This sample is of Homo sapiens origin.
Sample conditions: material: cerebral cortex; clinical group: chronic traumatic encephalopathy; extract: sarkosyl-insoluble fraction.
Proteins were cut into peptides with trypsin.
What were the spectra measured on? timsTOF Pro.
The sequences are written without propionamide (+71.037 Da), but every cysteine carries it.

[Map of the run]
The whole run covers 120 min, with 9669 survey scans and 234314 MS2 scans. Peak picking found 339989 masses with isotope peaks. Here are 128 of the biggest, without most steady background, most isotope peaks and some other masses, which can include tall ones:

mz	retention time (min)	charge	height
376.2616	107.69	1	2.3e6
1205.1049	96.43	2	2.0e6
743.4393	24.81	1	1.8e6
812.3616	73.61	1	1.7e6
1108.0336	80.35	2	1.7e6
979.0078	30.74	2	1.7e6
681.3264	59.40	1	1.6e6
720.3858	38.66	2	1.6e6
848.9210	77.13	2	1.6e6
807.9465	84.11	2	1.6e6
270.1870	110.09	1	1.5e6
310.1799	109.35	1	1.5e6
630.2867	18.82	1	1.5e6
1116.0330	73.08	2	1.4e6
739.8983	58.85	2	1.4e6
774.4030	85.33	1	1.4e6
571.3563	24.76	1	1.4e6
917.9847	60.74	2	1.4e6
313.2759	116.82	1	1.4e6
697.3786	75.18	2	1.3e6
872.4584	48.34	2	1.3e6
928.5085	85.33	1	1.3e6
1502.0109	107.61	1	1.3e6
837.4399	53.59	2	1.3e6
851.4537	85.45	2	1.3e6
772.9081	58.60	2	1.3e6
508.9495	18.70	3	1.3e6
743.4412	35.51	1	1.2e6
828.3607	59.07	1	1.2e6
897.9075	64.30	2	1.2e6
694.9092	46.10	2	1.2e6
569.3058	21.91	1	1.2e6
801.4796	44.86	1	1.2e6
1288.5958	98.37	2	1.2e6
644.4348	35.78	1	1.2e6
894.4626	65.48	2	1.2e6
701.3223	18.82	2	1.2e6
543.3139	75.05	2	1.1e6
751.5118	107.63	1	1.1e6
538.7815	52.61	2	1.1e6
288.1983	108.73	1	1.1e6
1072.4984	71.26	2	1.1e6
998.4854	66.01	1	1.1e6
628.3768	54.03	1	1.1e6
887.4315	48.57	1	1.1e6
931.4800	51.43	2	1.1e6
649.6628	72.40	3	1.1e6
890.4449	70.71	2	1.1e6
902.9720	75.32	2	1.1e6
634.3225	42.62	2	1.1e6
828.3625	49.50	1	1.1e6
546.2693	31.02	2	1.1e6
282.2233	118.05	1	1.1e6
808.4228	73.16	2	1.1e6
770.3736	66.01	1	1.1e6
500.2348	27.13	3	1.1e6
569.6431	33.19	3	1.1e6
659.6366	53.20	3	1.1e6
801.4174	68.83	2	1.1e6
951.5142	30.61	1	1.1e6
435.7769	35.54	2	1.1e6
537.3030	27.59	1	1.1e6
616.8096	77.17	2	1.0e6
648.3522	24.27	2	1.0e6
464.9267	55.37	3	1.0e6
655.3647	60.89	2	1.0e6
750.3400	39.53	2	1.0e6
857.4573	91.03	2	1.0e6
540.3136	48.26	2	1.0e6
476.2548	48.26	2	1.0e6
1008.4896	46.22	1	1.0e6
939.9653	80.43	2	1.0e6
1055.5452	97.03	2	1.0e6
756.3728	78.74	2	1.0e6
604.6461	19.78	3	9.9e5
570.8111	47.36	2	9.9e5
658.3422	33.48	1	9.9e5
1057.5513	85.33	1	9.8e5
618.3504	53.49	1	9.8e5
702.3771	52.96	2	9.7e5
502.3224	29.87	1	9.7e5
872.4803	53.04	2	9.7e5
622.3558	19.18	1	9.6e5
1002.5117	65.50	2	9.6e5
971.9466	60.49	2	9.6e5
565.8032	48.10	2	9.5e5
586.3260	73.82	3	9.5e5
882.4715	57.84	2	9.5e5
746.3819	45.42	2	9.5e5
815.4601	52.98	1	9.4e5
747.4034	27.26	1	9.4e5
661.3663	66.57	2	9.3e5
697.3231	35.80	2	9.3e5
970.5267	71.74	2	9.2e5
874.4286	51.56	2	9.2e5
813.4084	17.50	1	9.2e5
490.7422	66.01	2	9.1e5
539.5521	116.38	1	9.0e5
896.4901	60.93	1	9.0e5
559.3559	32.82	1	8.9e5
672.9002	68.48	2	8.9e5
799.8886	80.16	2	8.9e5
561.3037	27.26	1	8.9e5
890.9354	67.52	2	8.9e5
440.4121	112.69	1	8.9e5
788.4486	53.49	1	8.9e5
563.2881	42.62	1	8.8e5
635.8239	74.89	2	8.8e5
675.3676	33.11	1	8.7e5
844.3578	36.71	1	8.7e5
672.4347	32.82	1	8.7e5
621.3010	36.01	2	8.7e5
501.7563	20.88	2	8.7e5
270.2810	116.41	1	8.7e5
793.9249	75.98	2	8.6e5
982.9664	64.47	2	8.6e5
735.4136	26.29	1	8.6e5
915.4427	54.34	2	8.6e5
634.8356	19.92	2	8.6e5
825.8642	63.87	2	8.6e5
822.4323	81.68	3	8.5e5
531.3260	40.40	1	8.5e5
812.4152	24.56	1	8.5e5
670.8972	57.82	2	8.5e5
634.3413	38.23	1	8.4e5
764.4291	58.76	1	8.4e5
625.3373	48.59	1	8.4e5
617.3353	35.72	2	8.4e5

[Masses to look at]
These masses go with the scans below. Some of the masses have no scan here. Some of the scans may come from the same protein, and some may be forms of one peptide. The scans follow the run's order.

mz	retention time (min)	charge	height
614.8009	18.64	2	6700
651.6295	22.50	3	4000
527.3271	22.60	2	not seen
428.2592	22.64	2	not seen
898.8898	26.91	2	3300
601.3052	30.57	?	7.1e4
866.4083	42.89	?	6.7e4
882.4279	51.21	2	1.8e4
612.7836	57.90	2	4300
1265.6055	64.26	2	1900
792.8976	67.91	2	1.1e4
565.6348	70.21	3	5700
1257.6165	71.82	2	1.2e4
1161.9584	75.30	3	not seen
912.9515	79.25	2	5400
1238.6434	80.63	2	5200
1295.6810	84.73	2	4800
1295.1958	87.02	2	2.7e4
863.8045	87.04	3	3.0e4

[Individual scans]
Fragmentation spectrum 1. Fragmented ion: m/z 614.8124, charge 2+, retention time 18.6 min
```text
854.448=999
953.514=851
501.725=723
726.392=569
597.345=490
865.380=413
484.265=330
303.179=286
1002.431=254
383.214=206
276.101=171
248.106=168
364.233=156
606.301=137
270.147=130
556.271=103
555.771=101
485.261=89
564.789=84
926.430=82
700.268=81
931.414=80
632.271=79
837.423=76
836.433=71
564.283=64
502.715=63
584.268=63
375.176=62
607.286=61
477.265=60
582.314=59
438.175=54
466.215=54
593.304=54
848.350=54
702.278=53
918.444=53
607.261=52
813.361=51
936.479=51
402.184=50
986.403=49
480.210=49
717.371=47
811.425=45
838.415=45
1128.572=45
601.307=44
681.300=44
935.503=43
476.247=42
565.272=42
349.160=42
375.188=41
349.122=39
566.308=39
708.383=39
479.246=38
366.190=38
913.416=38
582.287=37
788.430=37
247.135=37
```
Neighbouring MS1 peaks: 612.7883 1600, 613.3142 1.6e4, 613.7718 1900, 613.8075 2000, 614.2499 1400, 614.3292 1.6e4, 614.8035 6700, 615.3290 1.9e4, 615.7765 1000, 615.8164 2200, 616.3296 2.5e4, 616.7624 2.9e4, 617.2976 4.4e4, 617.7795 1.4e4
Peak assignments:
  248.106 a2
  276.101 b2
  366.190 y3-NH3
  383.214 y3
  402.184 internal CVQ
  477.265 y8²⁺
  484.265 y4
  555.771 y9-NH3²⁺
  556.271 y9-NH3²⁺ 13C
  564.283 y9²⁺
  564.789 y9²⁺ 13C
  597.345 y5
  606.301 parent-NH3²⁺
  632.271 b5
  708.383 y6-H2O
  726.392 y6
  836.433 y7-H2O
  837.423 y7-NH3
  854.448 y7
  935.503 y8-H2O
  936.479 y8-NH3
  953.514 y8
Possible sequences:
1) TCVQEITAHR [0.99]
Source protein: Striatin-4 (STRN4, Q9NRL3) (or a close relative)

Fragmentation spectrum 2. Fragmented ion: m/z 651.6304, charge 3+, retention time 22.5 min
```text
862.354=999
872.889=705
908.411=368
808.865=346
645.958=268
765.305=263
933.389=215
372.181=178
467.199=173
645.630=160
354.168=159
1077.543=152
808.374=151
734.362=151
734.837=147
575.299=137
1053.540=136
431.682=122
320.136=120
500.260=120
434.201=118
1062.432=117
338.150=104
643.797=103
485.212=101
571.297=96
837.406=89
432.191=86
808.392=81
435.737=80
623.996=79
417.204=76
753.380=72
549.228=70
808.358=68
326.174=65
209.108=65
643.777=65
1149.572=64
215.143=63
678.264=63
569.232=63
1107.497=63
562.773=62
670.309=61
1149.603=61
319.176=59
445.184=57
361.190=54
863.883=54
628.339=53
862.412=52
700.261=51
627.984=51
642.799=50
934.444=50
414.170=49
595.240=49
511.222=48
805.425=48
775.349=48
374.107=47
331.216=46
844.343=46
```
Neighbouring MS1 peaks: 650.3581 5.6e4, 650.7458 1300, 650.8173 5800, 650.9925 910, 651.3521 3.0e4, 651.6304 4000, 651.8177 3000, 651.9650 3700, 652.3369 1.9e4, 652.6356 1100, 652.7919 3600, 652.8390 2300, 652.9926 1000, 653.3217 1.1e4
Peak assignments:
  320.136 b3-H2O
  331.216 y2
  338.150 b3
  467.199 b4-H2O
  485.212 b4
  500.260 y4-NH3
  562.773 y9²⁺
  571.297 y5-NH3
  645.630 parent-H2O³⁺
  645.958 parent-NH3³⁺
  670.309 y11²⁺
  734.362 y6-NH3
  734.837 y12²⁺
  808.374 y13²⁺
  862.412 y7-NH3
  863.883 y14-H2O²⁺
  872.889 y14²⁺
  908.411 y15²⁺
  1107.497 y9-NH3
Possible sequences:
1) HAEFESQCAQYAADRR [0.90]
Source protein: Neurobeachin (NBEA, Q8NFP9)

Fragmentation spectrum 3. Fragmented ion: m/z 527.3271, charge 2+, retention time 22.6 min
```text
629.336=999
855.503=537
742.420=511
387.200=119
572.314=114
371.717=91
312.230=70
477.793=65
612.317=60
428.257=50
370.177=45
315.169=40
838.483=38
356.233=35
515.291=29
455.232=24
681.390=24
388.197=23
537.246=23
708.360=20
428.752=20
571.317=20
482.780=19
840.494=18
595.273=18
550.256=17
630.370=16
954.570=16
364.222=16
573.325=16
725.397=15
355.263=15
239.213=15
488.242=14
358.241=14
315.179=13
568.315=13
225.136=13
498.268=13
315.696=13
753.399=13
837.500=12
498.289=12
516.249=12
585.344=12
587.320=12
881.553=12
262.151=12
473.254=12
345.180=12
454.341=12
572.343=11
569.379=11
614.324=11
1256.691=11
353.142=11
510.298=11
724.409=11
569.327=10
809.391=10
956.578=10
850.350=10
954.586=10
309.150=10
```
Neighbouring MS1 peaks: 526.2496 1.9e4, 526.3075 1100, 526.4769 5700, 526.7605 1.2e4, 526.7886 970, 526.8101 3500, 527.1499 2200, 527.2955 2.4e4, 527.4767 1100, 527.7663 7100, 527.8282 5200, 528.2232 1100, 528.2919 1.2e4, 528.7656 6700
Peak assignments:
  312.230 b3
  315.169 y6²⁺
  370.177 y3-NH3
  371.717 y7²⁺
  387.200 y3
  428.257 y8²⁺
  477.793 y9²⁺
  498.268 y4-NH3
  515.291 y4
  572.314 y5
  612.317 y6-NH3
  629.336 y6
  724.409 y7-H2O
  725.397 y7-NH3
  742.420 y7
  837.500 y8-H2O
  838.483 y8-NH3
  855.503 y8
  954.570 y9
Possible sequences:
1) VVLIGGKPDR [0.99]
Source protein: Heterogeneous nuclear ribonucleoprotein K (HNRNPK, P61978)

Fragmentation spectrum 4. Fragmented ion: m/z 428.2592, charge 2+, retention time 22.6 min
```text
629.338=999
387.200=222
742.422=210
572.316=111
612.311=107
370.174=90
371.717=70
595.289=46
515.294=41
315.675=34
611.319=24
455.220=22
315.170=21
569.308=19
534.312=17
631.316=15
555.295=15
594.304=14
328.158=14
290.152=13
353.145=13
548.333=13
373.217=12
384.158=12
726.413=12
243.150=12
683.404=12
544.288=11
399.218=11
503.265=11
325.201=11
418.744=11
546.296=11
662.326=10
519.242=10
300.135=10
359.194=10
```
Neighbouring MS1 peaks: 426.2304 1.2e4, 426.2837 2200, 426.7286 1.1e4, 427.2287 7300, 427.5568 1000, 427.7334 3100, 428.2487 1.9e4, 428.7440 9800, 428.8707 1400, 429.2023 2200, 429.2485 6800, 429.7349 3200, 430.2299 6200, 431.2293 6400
Compared with scan 3, this peptide measures about 198.14 Da lighter. Recurring here: scan 3's y3, y4, y5, y6, y6²⁺, y7 and y7²⁺.
Peak assignments:
  315.170 y6²⁺
  370.174 y3-NH3
  371.717 y7²⁺
  387.200 y3
  515.294 y4
  555.295 y5-NH3
  572.316 y5
  612.311 y6-NH3
  629.338 y6
  742.422 y7
Possible sequences:
1) LIGGKPDR [0.99]
Source protein: Heterogeneous nuclear ribonucleoprotein K (HNRNPK, P61978)

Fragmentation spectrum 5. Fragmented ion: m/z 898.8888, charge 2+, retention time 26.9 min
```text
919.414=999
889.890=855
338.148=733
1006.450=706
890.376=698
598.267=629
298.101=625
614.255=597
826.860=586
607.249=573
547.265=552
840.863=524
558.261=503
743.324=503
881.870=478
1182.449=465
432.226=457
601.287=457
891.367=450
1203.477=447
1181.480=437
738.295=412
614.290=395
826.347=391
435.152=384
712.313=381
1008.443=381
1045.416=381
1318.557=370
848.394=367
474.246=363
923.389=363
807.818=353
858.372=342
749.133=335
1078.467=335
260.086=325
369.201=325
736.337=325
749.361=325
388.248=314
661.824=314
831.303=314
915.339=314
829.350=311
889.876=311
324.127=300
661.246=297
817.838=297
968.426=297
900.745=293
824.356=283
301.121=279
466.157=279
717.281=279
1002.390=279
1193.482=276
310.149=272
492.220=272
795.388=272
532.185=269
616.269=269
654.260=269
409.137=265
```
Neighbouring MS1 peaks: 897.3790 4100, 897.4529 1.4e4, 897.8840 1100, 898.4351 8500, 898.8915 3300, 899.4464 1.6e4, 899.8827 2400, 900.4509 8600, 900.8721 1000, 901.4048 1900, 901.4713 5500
Peak assignments:
  310.149 a3
  338.148 b3
  432.226 y4
  614.255 b5
  829.350 b7
  889.876 parent-H2O²⁺
  890.376 parent-NH3²⁺
  968.426 y8
  1078.467 y9-H2O
Possible sequences:
1) HAEFESQCAQYAADR [0.90]
Source protein: Neurobeachin (NBEA, Q8NFP9)

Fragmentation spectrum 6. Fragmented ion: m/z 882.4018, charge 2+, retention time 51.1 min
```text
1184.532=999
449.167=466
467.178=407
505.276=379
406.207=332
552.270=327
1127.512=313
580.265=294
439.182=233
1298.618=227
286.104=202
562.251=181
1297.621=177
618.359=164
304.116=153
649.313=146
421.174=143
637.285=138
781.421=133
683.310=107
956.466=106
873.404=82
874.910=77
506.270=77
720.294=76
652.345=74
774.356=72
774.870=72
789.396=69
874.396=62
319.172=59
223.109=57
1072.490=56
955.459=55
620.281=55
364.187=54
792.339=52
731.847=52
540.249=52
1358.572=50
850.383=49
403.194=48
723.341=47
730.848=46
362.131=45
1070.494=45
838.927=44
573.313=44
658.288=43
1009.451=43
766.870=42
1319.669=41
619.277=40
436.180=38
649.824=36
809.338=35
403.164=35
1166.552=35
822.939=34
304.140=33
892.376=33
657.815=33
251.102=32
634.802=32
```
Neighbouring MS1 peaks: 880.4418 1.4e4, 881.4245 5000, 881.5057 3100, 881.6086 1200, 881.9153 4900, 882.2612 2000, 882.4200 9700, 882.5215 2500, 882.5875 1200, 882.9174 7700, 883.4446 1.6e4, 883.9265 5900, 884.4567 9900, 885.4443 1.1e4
Peak assignments:
  223.109 internal SY-CO
  251.102 internal SY
  286.104 b3-H2O
  304.116 b3
  319.172 y3
  364.187 internal SYI
  406.207 y4
  439.182 a4
  449.167 b4-H2O
  467.178 b4
  505.276 y5
  552.270 a5
  562.251 b5-H2O
  580.265 b5
  618.359 y6
  619.277 b6-H2O
  637.285 b6
  649.313 y12²⁺
  730.848 y13²⁺
  774.356 y14²⁺
  781.421 y7
  809.338 b8
  873.404 parent-H2O²⁺
  955.459 y8
  1070.494 y9
  1127.512 y10
  1184.532 y11
  1297.621 y12
  1298.618 y12 13C
  1358.572 b12
Possible sequences:
1) SESYIGGDCYIVSGSR [0.99]
Source protein: Neurobeachin (NBEA, Q8NFP9)

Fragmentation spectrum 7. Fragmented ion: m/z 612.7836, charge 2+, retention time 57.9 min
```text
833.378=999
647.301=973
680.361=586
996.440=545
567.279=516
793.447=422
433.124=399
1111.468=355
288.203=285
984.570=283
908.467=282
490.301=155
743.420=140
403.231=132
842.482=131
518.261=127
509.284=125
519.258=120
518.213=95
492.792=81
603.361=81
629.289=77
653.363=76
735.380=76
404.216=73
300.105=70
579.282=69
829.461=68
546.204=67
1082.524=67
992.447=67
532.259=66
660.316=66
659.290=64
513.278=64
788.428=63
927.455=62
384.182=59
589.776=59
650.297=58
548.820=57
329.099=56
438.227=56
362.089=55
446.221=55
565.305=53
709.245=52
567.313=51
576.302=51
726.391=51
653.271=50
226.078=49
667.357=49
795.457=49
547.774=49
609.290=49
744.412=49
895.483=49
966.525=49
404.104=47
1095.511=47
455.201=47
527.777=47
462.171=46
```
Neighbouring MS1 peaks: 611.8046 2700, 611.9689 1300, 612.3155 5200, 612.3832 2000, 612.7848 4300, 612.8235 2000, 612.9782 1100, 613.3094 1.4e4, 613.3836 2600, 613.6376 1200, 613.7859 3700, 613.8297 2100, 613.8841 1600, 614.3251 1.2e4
Peak assignments:
  288.203 y2
  403.231 y3
  518.261 y4
  629.289 y5-H2O
  647.301 y5
  833.378 y6
  996.440 y7
  1111.468 y8
Possible sequences:
1) LDYWEDDLR [0.99]
Source protein: Neurobeachin (NBEA, Q8NFP9) (or a close relative)

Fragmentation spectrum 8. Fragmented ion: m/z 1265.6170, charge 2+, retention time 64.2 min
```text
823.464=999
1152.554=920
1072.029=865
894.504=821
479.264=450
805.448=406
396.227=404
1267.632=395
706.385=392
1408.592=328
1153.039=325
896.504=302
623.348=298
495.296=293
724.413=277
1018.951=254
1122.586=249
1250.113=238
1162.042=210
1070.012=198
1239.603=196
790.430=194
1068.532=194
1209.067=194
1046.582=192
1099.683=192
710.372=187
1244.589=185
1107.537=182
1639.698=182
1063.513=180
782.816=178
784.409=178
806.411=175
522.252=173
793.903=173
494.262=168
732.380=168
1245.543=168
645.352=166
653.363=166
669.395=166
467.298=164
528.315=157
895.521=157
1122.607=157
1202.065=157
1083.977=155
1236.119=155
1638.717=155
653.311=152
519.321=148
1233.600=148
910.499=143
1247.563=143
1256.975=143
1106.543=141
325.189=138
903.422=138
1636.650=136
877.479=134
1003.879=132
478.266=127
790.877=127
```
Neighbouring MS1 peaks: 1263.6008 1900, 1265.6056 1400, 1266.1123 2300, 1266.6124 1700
Peak assignments:
  325.189 b3
  396.227 b4
  467.298 a5
  478.266 b5-NH3
  495.296 b5
  519.321 y5
  623.348 b6
  706.385 b7-H2O
  724.413 b7
  805.448 b8-H2O
  823.464 b8
  877.479 b9-NH3
  894.504 b9
  1122.607 b11
Possible sequences:
1) NLPAVQTVAPMPEDSAENM[Oxidation]SITAK [0.75]
2) NLPAVQTVAPM[Oxidation]PEDSAENMSITAK [0.15]
Positional isomers that this scan does not fully resolve.
Source protein: Neurobeachin (NBEA, Q8NFP9)

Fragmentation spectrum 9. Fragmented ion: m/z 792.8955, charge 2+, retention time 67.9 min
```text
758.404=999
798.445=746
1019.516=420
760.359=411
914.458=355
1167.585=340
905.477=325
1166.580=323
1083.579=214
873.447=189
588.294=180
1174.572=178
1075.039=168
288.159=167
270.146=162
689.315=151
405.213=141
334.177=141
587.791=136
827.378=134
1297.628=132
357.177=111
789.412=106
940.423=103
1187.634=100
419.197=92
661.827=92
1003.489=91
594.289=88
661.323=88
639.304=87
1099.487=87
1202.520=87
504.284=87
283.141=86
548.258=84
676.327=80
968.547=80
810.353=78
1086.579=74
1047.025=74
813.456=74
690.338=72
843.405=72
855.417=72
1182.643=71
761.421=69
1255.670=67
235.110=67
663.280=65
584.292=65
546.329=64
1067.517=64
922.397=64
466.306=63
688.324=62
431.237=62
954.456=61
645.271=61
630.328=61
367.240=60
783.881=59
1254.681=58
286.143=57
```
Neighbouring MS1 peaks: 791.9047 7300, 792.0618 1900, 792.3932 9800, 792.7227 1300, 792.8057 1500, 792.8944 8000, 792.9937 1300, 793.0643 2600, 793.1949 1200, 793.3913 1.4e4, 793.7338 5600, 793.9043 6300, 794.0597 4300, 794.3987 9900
Peak assignments:
  270.146 b3-H2O
  288.159 b3
  419.197 b4
  546.329 y5
  548.258 b5-H2O
  663.280 b6-NH3
  690.338 y12-NH3²⁺
  758.404 y7
  783.881 parent-H2O²⁺
  810.353 b7-NH3
  827.378 b7
  905.477 y8
  1019.516 y9
  1166.580 y10
  1167.585 y10 13C
  1297.628 y11
Possible sequences:
1) TSVMFNFPDQATVK [0.90]
Source protein: Neurobeachin (NBEA, Q8NFP9)

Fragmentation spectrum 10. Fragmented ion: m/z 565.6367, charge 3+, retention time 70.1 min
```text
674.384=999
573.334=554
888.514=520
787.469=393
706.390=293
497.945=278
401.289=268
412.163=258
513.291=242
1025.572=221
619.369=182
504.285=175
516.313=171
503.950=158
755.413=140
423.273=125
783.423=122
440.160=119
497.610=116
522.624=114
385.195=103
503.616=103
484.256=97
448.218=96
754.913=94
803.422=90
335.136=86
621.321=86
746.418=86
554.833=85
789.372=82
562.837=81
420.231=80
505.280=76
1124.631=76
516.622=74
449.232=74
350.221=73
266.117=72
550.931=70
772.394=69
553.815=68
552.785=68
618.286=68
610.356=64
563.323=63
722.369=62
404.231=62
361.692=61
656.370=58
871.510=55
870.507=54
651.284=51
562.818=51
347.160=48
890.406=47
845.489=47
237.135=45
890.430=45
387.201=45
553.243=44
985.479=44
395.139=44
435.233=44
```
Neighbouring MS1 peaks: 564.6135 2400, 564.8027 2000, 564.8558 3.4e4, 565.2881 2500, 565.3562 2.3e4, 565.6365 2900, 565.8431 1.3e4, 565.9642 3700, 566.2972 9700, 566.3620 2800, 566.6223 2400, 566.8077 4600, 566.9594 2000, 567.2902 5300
Peak assignments:
  237.135 internal VH
  266.117 b3-H2O
  350.221 internal LVH
  401.289 y3
  440.160 b4-H2O
  484.256 internal PCLV
  503.616 y13³⁺
  503.950 y13³⁺ 13C
  504.285 y9-H2O²⁺
  513.291 y9²⁺
  516.313 y4
  552.785 b10-H2O²⁺
  553.243 b5-H2O
  553.815 y10-H2O²⁺
  562.818 y10²⁺
  563.323 y10²⁺ 13C
  573.334 y5
  610.356 y11-H2O²⁺
  619.369 y11²⁺
  621.321 internal PCLVH
  656.370 y6-H2O
  674.384 y6
  706.390 y12²⁺
  722.369 internal PCLVHT
  754.913 y13²⁺
  755.413 y13²⁺ 13C
  783.423 y14²⁺
  787.469 y7
  789.372 b7-H2O
  870.507 y8-H2O
  871.510 y8-H2O 13C
  888.514 y8
  890.430 b8-H2O
  1025.572 y9
  1124.631 y10
Possible sequences:
1) EGPCLVHTITGDLLR [0.99]
Source protein: Neurobeachin (NBEA, Q8NFP9)

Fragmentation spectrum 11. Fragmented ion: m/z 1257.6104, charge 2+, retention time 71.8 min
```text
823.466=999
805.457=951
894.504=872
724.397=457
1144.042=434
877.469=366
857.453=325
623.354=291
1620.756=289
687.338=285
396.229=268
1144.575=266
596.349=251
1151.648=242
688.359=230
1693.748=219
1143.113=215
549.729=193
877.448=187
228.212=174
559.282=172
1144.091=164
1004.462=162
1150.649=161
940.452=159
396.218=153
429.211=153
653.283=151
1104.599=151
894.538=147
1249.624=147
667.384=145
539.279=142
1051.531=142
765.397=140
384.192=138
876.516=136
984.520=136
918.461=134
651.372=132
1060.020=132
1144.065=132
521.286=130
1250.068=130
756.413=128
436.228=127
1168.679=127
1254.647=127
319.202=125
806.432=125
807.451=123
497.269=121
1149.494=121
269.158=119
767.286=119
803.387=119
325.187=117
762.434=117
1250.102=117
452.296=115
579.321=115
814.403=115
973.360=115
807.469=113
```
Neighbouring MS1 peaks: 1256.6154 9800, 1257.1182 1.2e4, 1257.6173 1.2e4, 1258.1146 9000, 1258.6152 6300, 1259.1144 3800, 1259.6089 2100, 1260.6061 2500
Peak assignments:
  319.202 y3
  325.187 b3
  396.229 b4
  623.354 b6
  724.397 b7
  805.457 b8-H2O
  806.432 b8-NH3
  823.466 b8
  877.469 b9-NH3
  894.504 b9
  1060.020 y20²⁺
  1104.599 b11-H2O
  1144.042 y22²⁺
  1149.494 y11-NH3
  1620.756 y15
Possible sequences:
1) NLPAVQTVAPMPEDSAENMSITAK [0.90]
Source protein: Neurobeachin (NBEA, Q8NFP9)

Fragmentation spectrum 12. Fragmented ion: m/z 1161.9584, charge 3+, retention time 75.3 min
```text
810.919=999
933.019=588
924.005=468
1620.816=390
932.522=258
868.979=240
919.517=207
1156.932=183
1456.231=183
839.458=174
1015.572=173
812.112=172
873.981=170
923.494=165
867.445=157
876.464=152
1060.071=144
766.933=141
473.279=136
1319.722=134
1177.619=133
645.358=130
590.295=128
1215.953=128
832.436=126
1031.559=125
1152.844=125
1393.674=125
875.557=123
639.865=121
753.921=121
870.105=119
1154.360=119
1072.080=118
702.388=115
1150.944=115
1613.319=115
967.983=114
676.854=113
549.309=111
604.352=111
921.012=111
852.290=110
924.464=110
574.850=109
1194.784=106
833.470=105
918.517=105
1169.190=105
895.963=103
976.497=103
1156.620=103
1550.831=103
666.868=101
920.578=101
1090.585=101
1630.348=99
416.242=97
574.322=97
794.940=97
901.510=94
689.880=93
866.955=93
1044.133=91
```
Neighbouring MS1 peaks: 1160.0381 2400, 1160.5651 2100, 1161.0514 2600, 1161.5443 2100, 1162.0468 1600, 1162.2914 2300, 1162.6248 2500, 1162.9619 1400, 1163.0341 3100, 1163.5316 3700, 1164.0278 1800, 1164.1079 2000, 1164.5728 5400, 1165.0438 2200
Peak assignments:
  416.242 y4
  473.279 y5
  574.322 y6
  645.358 y7
  766.933 b17-NH3²⁺
  794.940 b18-H2O²⁺
  810.919 y17²⁺
  866.955 b20-H2O²⁺
  867.445 y18²⁺
  895.963 y19²⁺
  923.494 b21-H2O²⁺
  924.005 b21-NH3²⁺
  932.522 b21²⁺
  967.983 y21²⁺
  1031.559 b23²⁺
  1060.071 b24²⁺
  1090.585 y11
  1177.619 y12
  1620.816 y17
Possible sequences:
1) KPPPGSLAVTTVGATTAGSGLPTGSTSNIFAATGATPK [0.85]
2) PKPPGSLAVTTVGATTAGSGLPTGSTSNIFAATGATPK [0.05]
Two adjacent residues could be the other way round.
Source protein: Neurobeachin (NBEA, Q8NFP9)

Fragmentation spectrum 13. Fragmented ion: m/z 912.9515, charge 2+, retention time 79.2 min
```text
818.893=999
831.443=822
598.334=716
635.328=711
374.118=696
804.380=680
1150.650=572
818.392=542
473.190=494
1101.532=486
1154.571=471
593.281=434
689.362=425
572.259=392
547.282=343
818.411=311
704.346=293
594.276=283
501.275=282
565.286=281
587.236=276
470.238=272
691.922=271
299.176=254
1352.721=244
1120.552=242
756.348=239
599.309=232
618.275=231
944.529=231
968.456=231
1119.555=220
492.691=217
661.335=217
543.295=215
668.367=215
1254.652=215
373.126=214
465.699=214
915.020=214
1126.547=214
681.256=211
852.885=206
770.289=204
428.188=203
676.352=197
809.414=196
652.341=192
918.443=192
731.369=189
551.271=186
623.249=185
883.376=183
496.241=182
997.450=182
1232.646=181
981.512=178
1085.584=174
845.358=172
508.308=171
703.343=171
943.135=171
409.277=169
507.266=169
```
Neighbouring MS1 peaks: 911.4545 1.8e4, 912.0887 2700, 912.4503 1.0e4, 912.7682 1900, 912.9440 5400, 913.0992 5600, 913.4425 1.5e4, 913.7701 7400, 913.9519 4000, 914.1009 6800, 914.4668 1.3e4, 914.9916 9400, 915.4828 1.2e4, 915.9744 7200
Peak assignments:
  374.118 b3
  473.190 b4
  501.275 y4
  572.259 b5
  598.334 y5
  809.414 y7-NH3
  883.376 b8-NH3
  1154.571 y10
  1352.721 y12
Possible sequences:
1) EDEVVVNDVDLPPWAK [0.90]
Source protein: Neurobeachin (NBEA, Q8NFP9)

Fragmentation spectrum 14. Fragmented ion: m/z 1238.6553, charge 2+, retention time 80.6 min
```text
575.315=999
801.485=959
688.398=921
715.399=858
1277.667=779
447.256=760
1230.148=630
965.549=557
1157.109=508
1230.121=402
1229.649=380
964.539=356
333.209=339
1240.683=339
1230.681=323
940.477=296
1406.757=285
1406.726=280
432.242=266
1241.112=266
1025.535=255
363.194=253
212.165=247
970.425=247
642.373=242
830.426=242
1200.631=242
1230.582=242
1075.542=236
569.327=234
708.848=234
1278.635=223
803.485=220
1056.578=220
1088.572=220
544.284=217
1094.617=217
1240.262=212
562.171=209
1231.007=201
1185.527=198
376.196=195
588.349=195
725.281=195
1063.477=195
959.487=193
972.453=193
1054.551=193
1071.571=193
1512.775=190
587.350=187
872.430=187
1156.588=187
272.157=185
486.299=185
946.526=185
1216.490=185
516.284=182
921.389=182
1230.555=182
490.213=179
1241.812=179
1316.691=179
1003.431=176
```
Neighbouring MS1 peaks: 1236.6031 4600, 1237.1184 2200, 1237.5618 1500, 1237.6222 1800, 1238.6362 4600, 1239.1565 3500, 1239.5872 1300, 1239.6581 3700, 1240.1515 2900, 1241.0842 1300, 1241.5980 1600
Peak assignments:
  333.209 y3
  447.256 y4
  486.299 b5
  569.327 b6-H2O
  575.315 y5
  688.398 y6
  715.399 b7
  801.485 y7
  830.426 b8
  940.477 b9-H2O
  946.526 y8-H2O
  964.539 y8
  1054.551 b10-NH3
  1071.571 b10
  1229.649 parent-H2O²⁺
  1230.148 parent-NH3²⁺
  1277.667 y11
  1512.775 b14
Possible sequences:
1) ITITGTQDQIQNAQYLLQNSVK [0.99]
Source protein: Heterogeneous nuclear ribonucleoprotein K (HNRNPK, P61978)

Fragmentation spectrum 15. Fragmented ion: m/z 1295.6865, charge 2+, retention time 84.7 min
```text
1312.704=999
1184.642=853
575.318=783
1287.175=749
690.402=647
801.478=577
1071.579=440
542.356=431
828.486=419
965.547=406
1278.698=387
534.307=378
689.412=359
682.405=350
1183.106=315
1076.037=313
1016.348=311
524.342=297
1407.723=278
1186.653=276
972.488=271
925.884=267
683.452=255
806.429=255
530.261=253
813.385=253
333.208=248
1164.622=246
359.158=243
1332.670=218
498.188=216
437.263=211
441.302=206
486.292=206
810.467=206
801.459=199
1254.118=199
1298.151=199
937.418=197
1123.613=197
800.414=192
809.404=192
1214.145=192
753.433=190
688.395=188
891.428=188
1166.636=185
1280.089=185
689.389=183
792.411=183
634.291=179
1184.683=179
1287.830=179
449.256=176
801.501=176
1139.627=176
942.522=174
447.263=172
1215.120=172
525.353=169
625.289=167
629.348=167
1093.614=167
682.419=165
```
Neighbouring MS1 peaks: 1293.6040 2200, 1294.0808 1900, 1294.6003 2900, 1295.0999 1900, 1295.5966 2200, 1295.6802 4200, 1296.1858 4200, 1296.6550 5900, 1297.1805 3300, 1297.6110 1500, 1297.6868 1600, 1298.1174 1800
Relative to scan 14, this peptide measures about 114.06 Da heavier. Shared peaks include that scan's y3, y4, y5, y6 and y7.
Peak assignments:
  333.208 y3
  441.302 b4
  447.263 y4
  524.342 b5-H2O
  542.356 b5
  575.318 y5
  682.419 b7-H2O
  688.395 y6
  801.478 y7
  810.467 b8-H2O
  828.486 b8
  1071.579 b10
  1164.622 y10
  1166.636 b11-H2O
  1184.642 b11
  1287.175 parent-NH3²⁺
  1312.704 b12
Possible sequences:
1) IITITGTQDQIQNAQ[Deamidated]YLLQNSVK [0.85]
2) IITITGTQDQIQN[Deamidated]AQYLLQNSVK [0.05]
Positional isomers that this scan does not fully resolve.
Source protein: Heterogeneous nuclear ribonucleoprotein K (HNRNPK, P61978)

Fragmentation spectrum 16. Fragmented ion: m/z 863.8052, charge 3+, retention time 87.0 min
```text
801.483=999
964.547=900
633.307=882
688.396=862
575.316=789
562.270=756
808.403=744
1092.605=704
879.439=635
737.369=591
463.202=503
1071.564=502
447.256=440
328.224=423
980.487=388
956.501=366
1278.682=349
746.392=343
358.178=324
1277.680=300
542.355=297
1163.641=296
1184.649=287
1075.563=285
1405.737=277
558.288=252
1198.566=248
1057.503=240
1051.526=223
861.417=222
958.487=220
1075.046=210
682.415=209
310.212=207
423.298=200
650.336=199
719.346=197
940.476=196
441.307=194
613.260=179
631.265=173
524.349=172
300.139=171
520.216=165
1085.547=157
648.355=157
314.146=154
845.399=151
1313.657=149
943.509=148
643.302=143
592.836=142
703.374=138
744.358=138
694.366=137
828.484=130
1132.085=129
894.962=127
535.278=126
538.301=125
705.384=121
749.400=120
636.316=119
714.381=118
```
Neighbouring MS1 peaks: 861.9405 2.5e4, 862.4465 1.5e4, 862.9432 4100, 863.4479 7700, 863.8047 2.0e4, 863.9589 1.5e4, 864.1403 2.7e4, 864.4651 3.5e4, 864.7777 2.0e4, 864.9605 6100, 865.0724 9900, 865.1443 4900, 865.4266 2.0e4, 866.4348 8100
Relative to scan 15, this peptide measures about 0.96 Da lighter. Shared peaks include scan 15's b5, b8, b10, b11, y4, y5, y6 and y7. Moved by the same mass: that scan's y10 to 1163.641.
Peak assignments:
  310.212 b3-H2O
  314.146 internal QNA
  328.224 b3
  423.298 b4-H2O
  441.307 b4
  447.256 y4
  524.349 b5-H2O
  542.355 b5
  558.288 y5-NH3
  575.316 y5
  682.415 b7-H2O
  688.396 y6
  694.366 y12-H2O²⁺
  703.374 y12²⁺
  801.483 y7
  828.484 b8
  943.509 b9
  964.547 y8
  1071.564 b10
  1075.046 y19²⁺
  1092.605 y9
  1163.641 y10
  1184.649 b11
  1277.680 y11
  1278.682 y11 13C
  1405.737 y12
Possible sequences:
1) IITITGTQDQIQNAQYLLQNSVK [0.99]
Source protein: Heterogeneous nuclear ribonucleoprotein K (HNRNPK, P61978)

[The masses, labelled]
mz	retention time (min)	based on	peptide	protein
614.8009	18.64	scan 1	TCVQEITAHR	STRN4 (or a close relative)
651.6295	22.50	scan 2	HAEFESQCAQYAADRR	NBEA
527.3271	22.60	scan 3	VVLIGGKPDR	HNRNPK
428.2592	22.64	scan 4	LIGGKPDR	HNRNPK
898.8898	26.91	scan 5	HAEFESQCAQYAADR	NBEA
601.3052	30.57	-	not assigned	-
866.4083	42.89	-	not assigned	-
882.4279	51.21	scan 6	SESYIGGDCYIVSGSR	NBEA
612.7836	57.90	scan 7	LDYWEDDLR	NBEA (or a close relative)
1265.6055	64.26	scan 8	NLPAVQTVAPMPEDSAENM[Oxidation]SITAK (site uncertain)	NBEA
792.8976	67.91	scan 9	TSVMFNFPDQATVK	NBEA
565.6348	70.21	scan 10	EGPCLVHTITGDLLR	NBEA
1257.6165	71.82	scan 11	NLPAVQTVAPMPEDSAENMSITAK	NBEA
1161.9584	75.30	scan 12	KPPPGSLAVTTVGATTAGSGLPTGSTSNIFAATGATPK	NBEA
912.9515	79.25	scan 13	EDEVVVNDVDLPPWAK	NBEA
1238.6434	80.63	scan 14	ITITGTQDQIQNAQYLLQNSVK	HNRNPK
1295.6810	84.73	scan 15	IITITGTQDQIQNAQ[Deamidated]YLLQNSVK (site uncertain)	HNRNPK
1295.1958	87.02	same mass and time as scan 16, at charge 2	IITITGTQDQIQNAQYLLQNSVK	HNRNPK
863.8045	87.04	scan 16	IITITGTQDQIQNAQYLLQNSVK	HNRNPK

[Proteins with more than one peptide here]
- Scans 2, 5, 6, 7, 8, 9, 10, 11, 12 and 13: 9 peptides of Neurobeachin (NBEA, Q8NFP9). These scans cover residues 1797-1834, 1864-1887, 2000-2015, 2068-2076, 2235-2248, 2457-2472, 2729-2744 and 2801-2815 of its 2946 residues. 1 of the peptides could also come from a close relative.
- Scans 3, 4, 14, 15 and 16: 4 peptides of Heterogeneous nuclear ribonucleoprotein K (HNRNPK, P61978). These scans cover residues 192-201 and 434-456 of its 463 residues.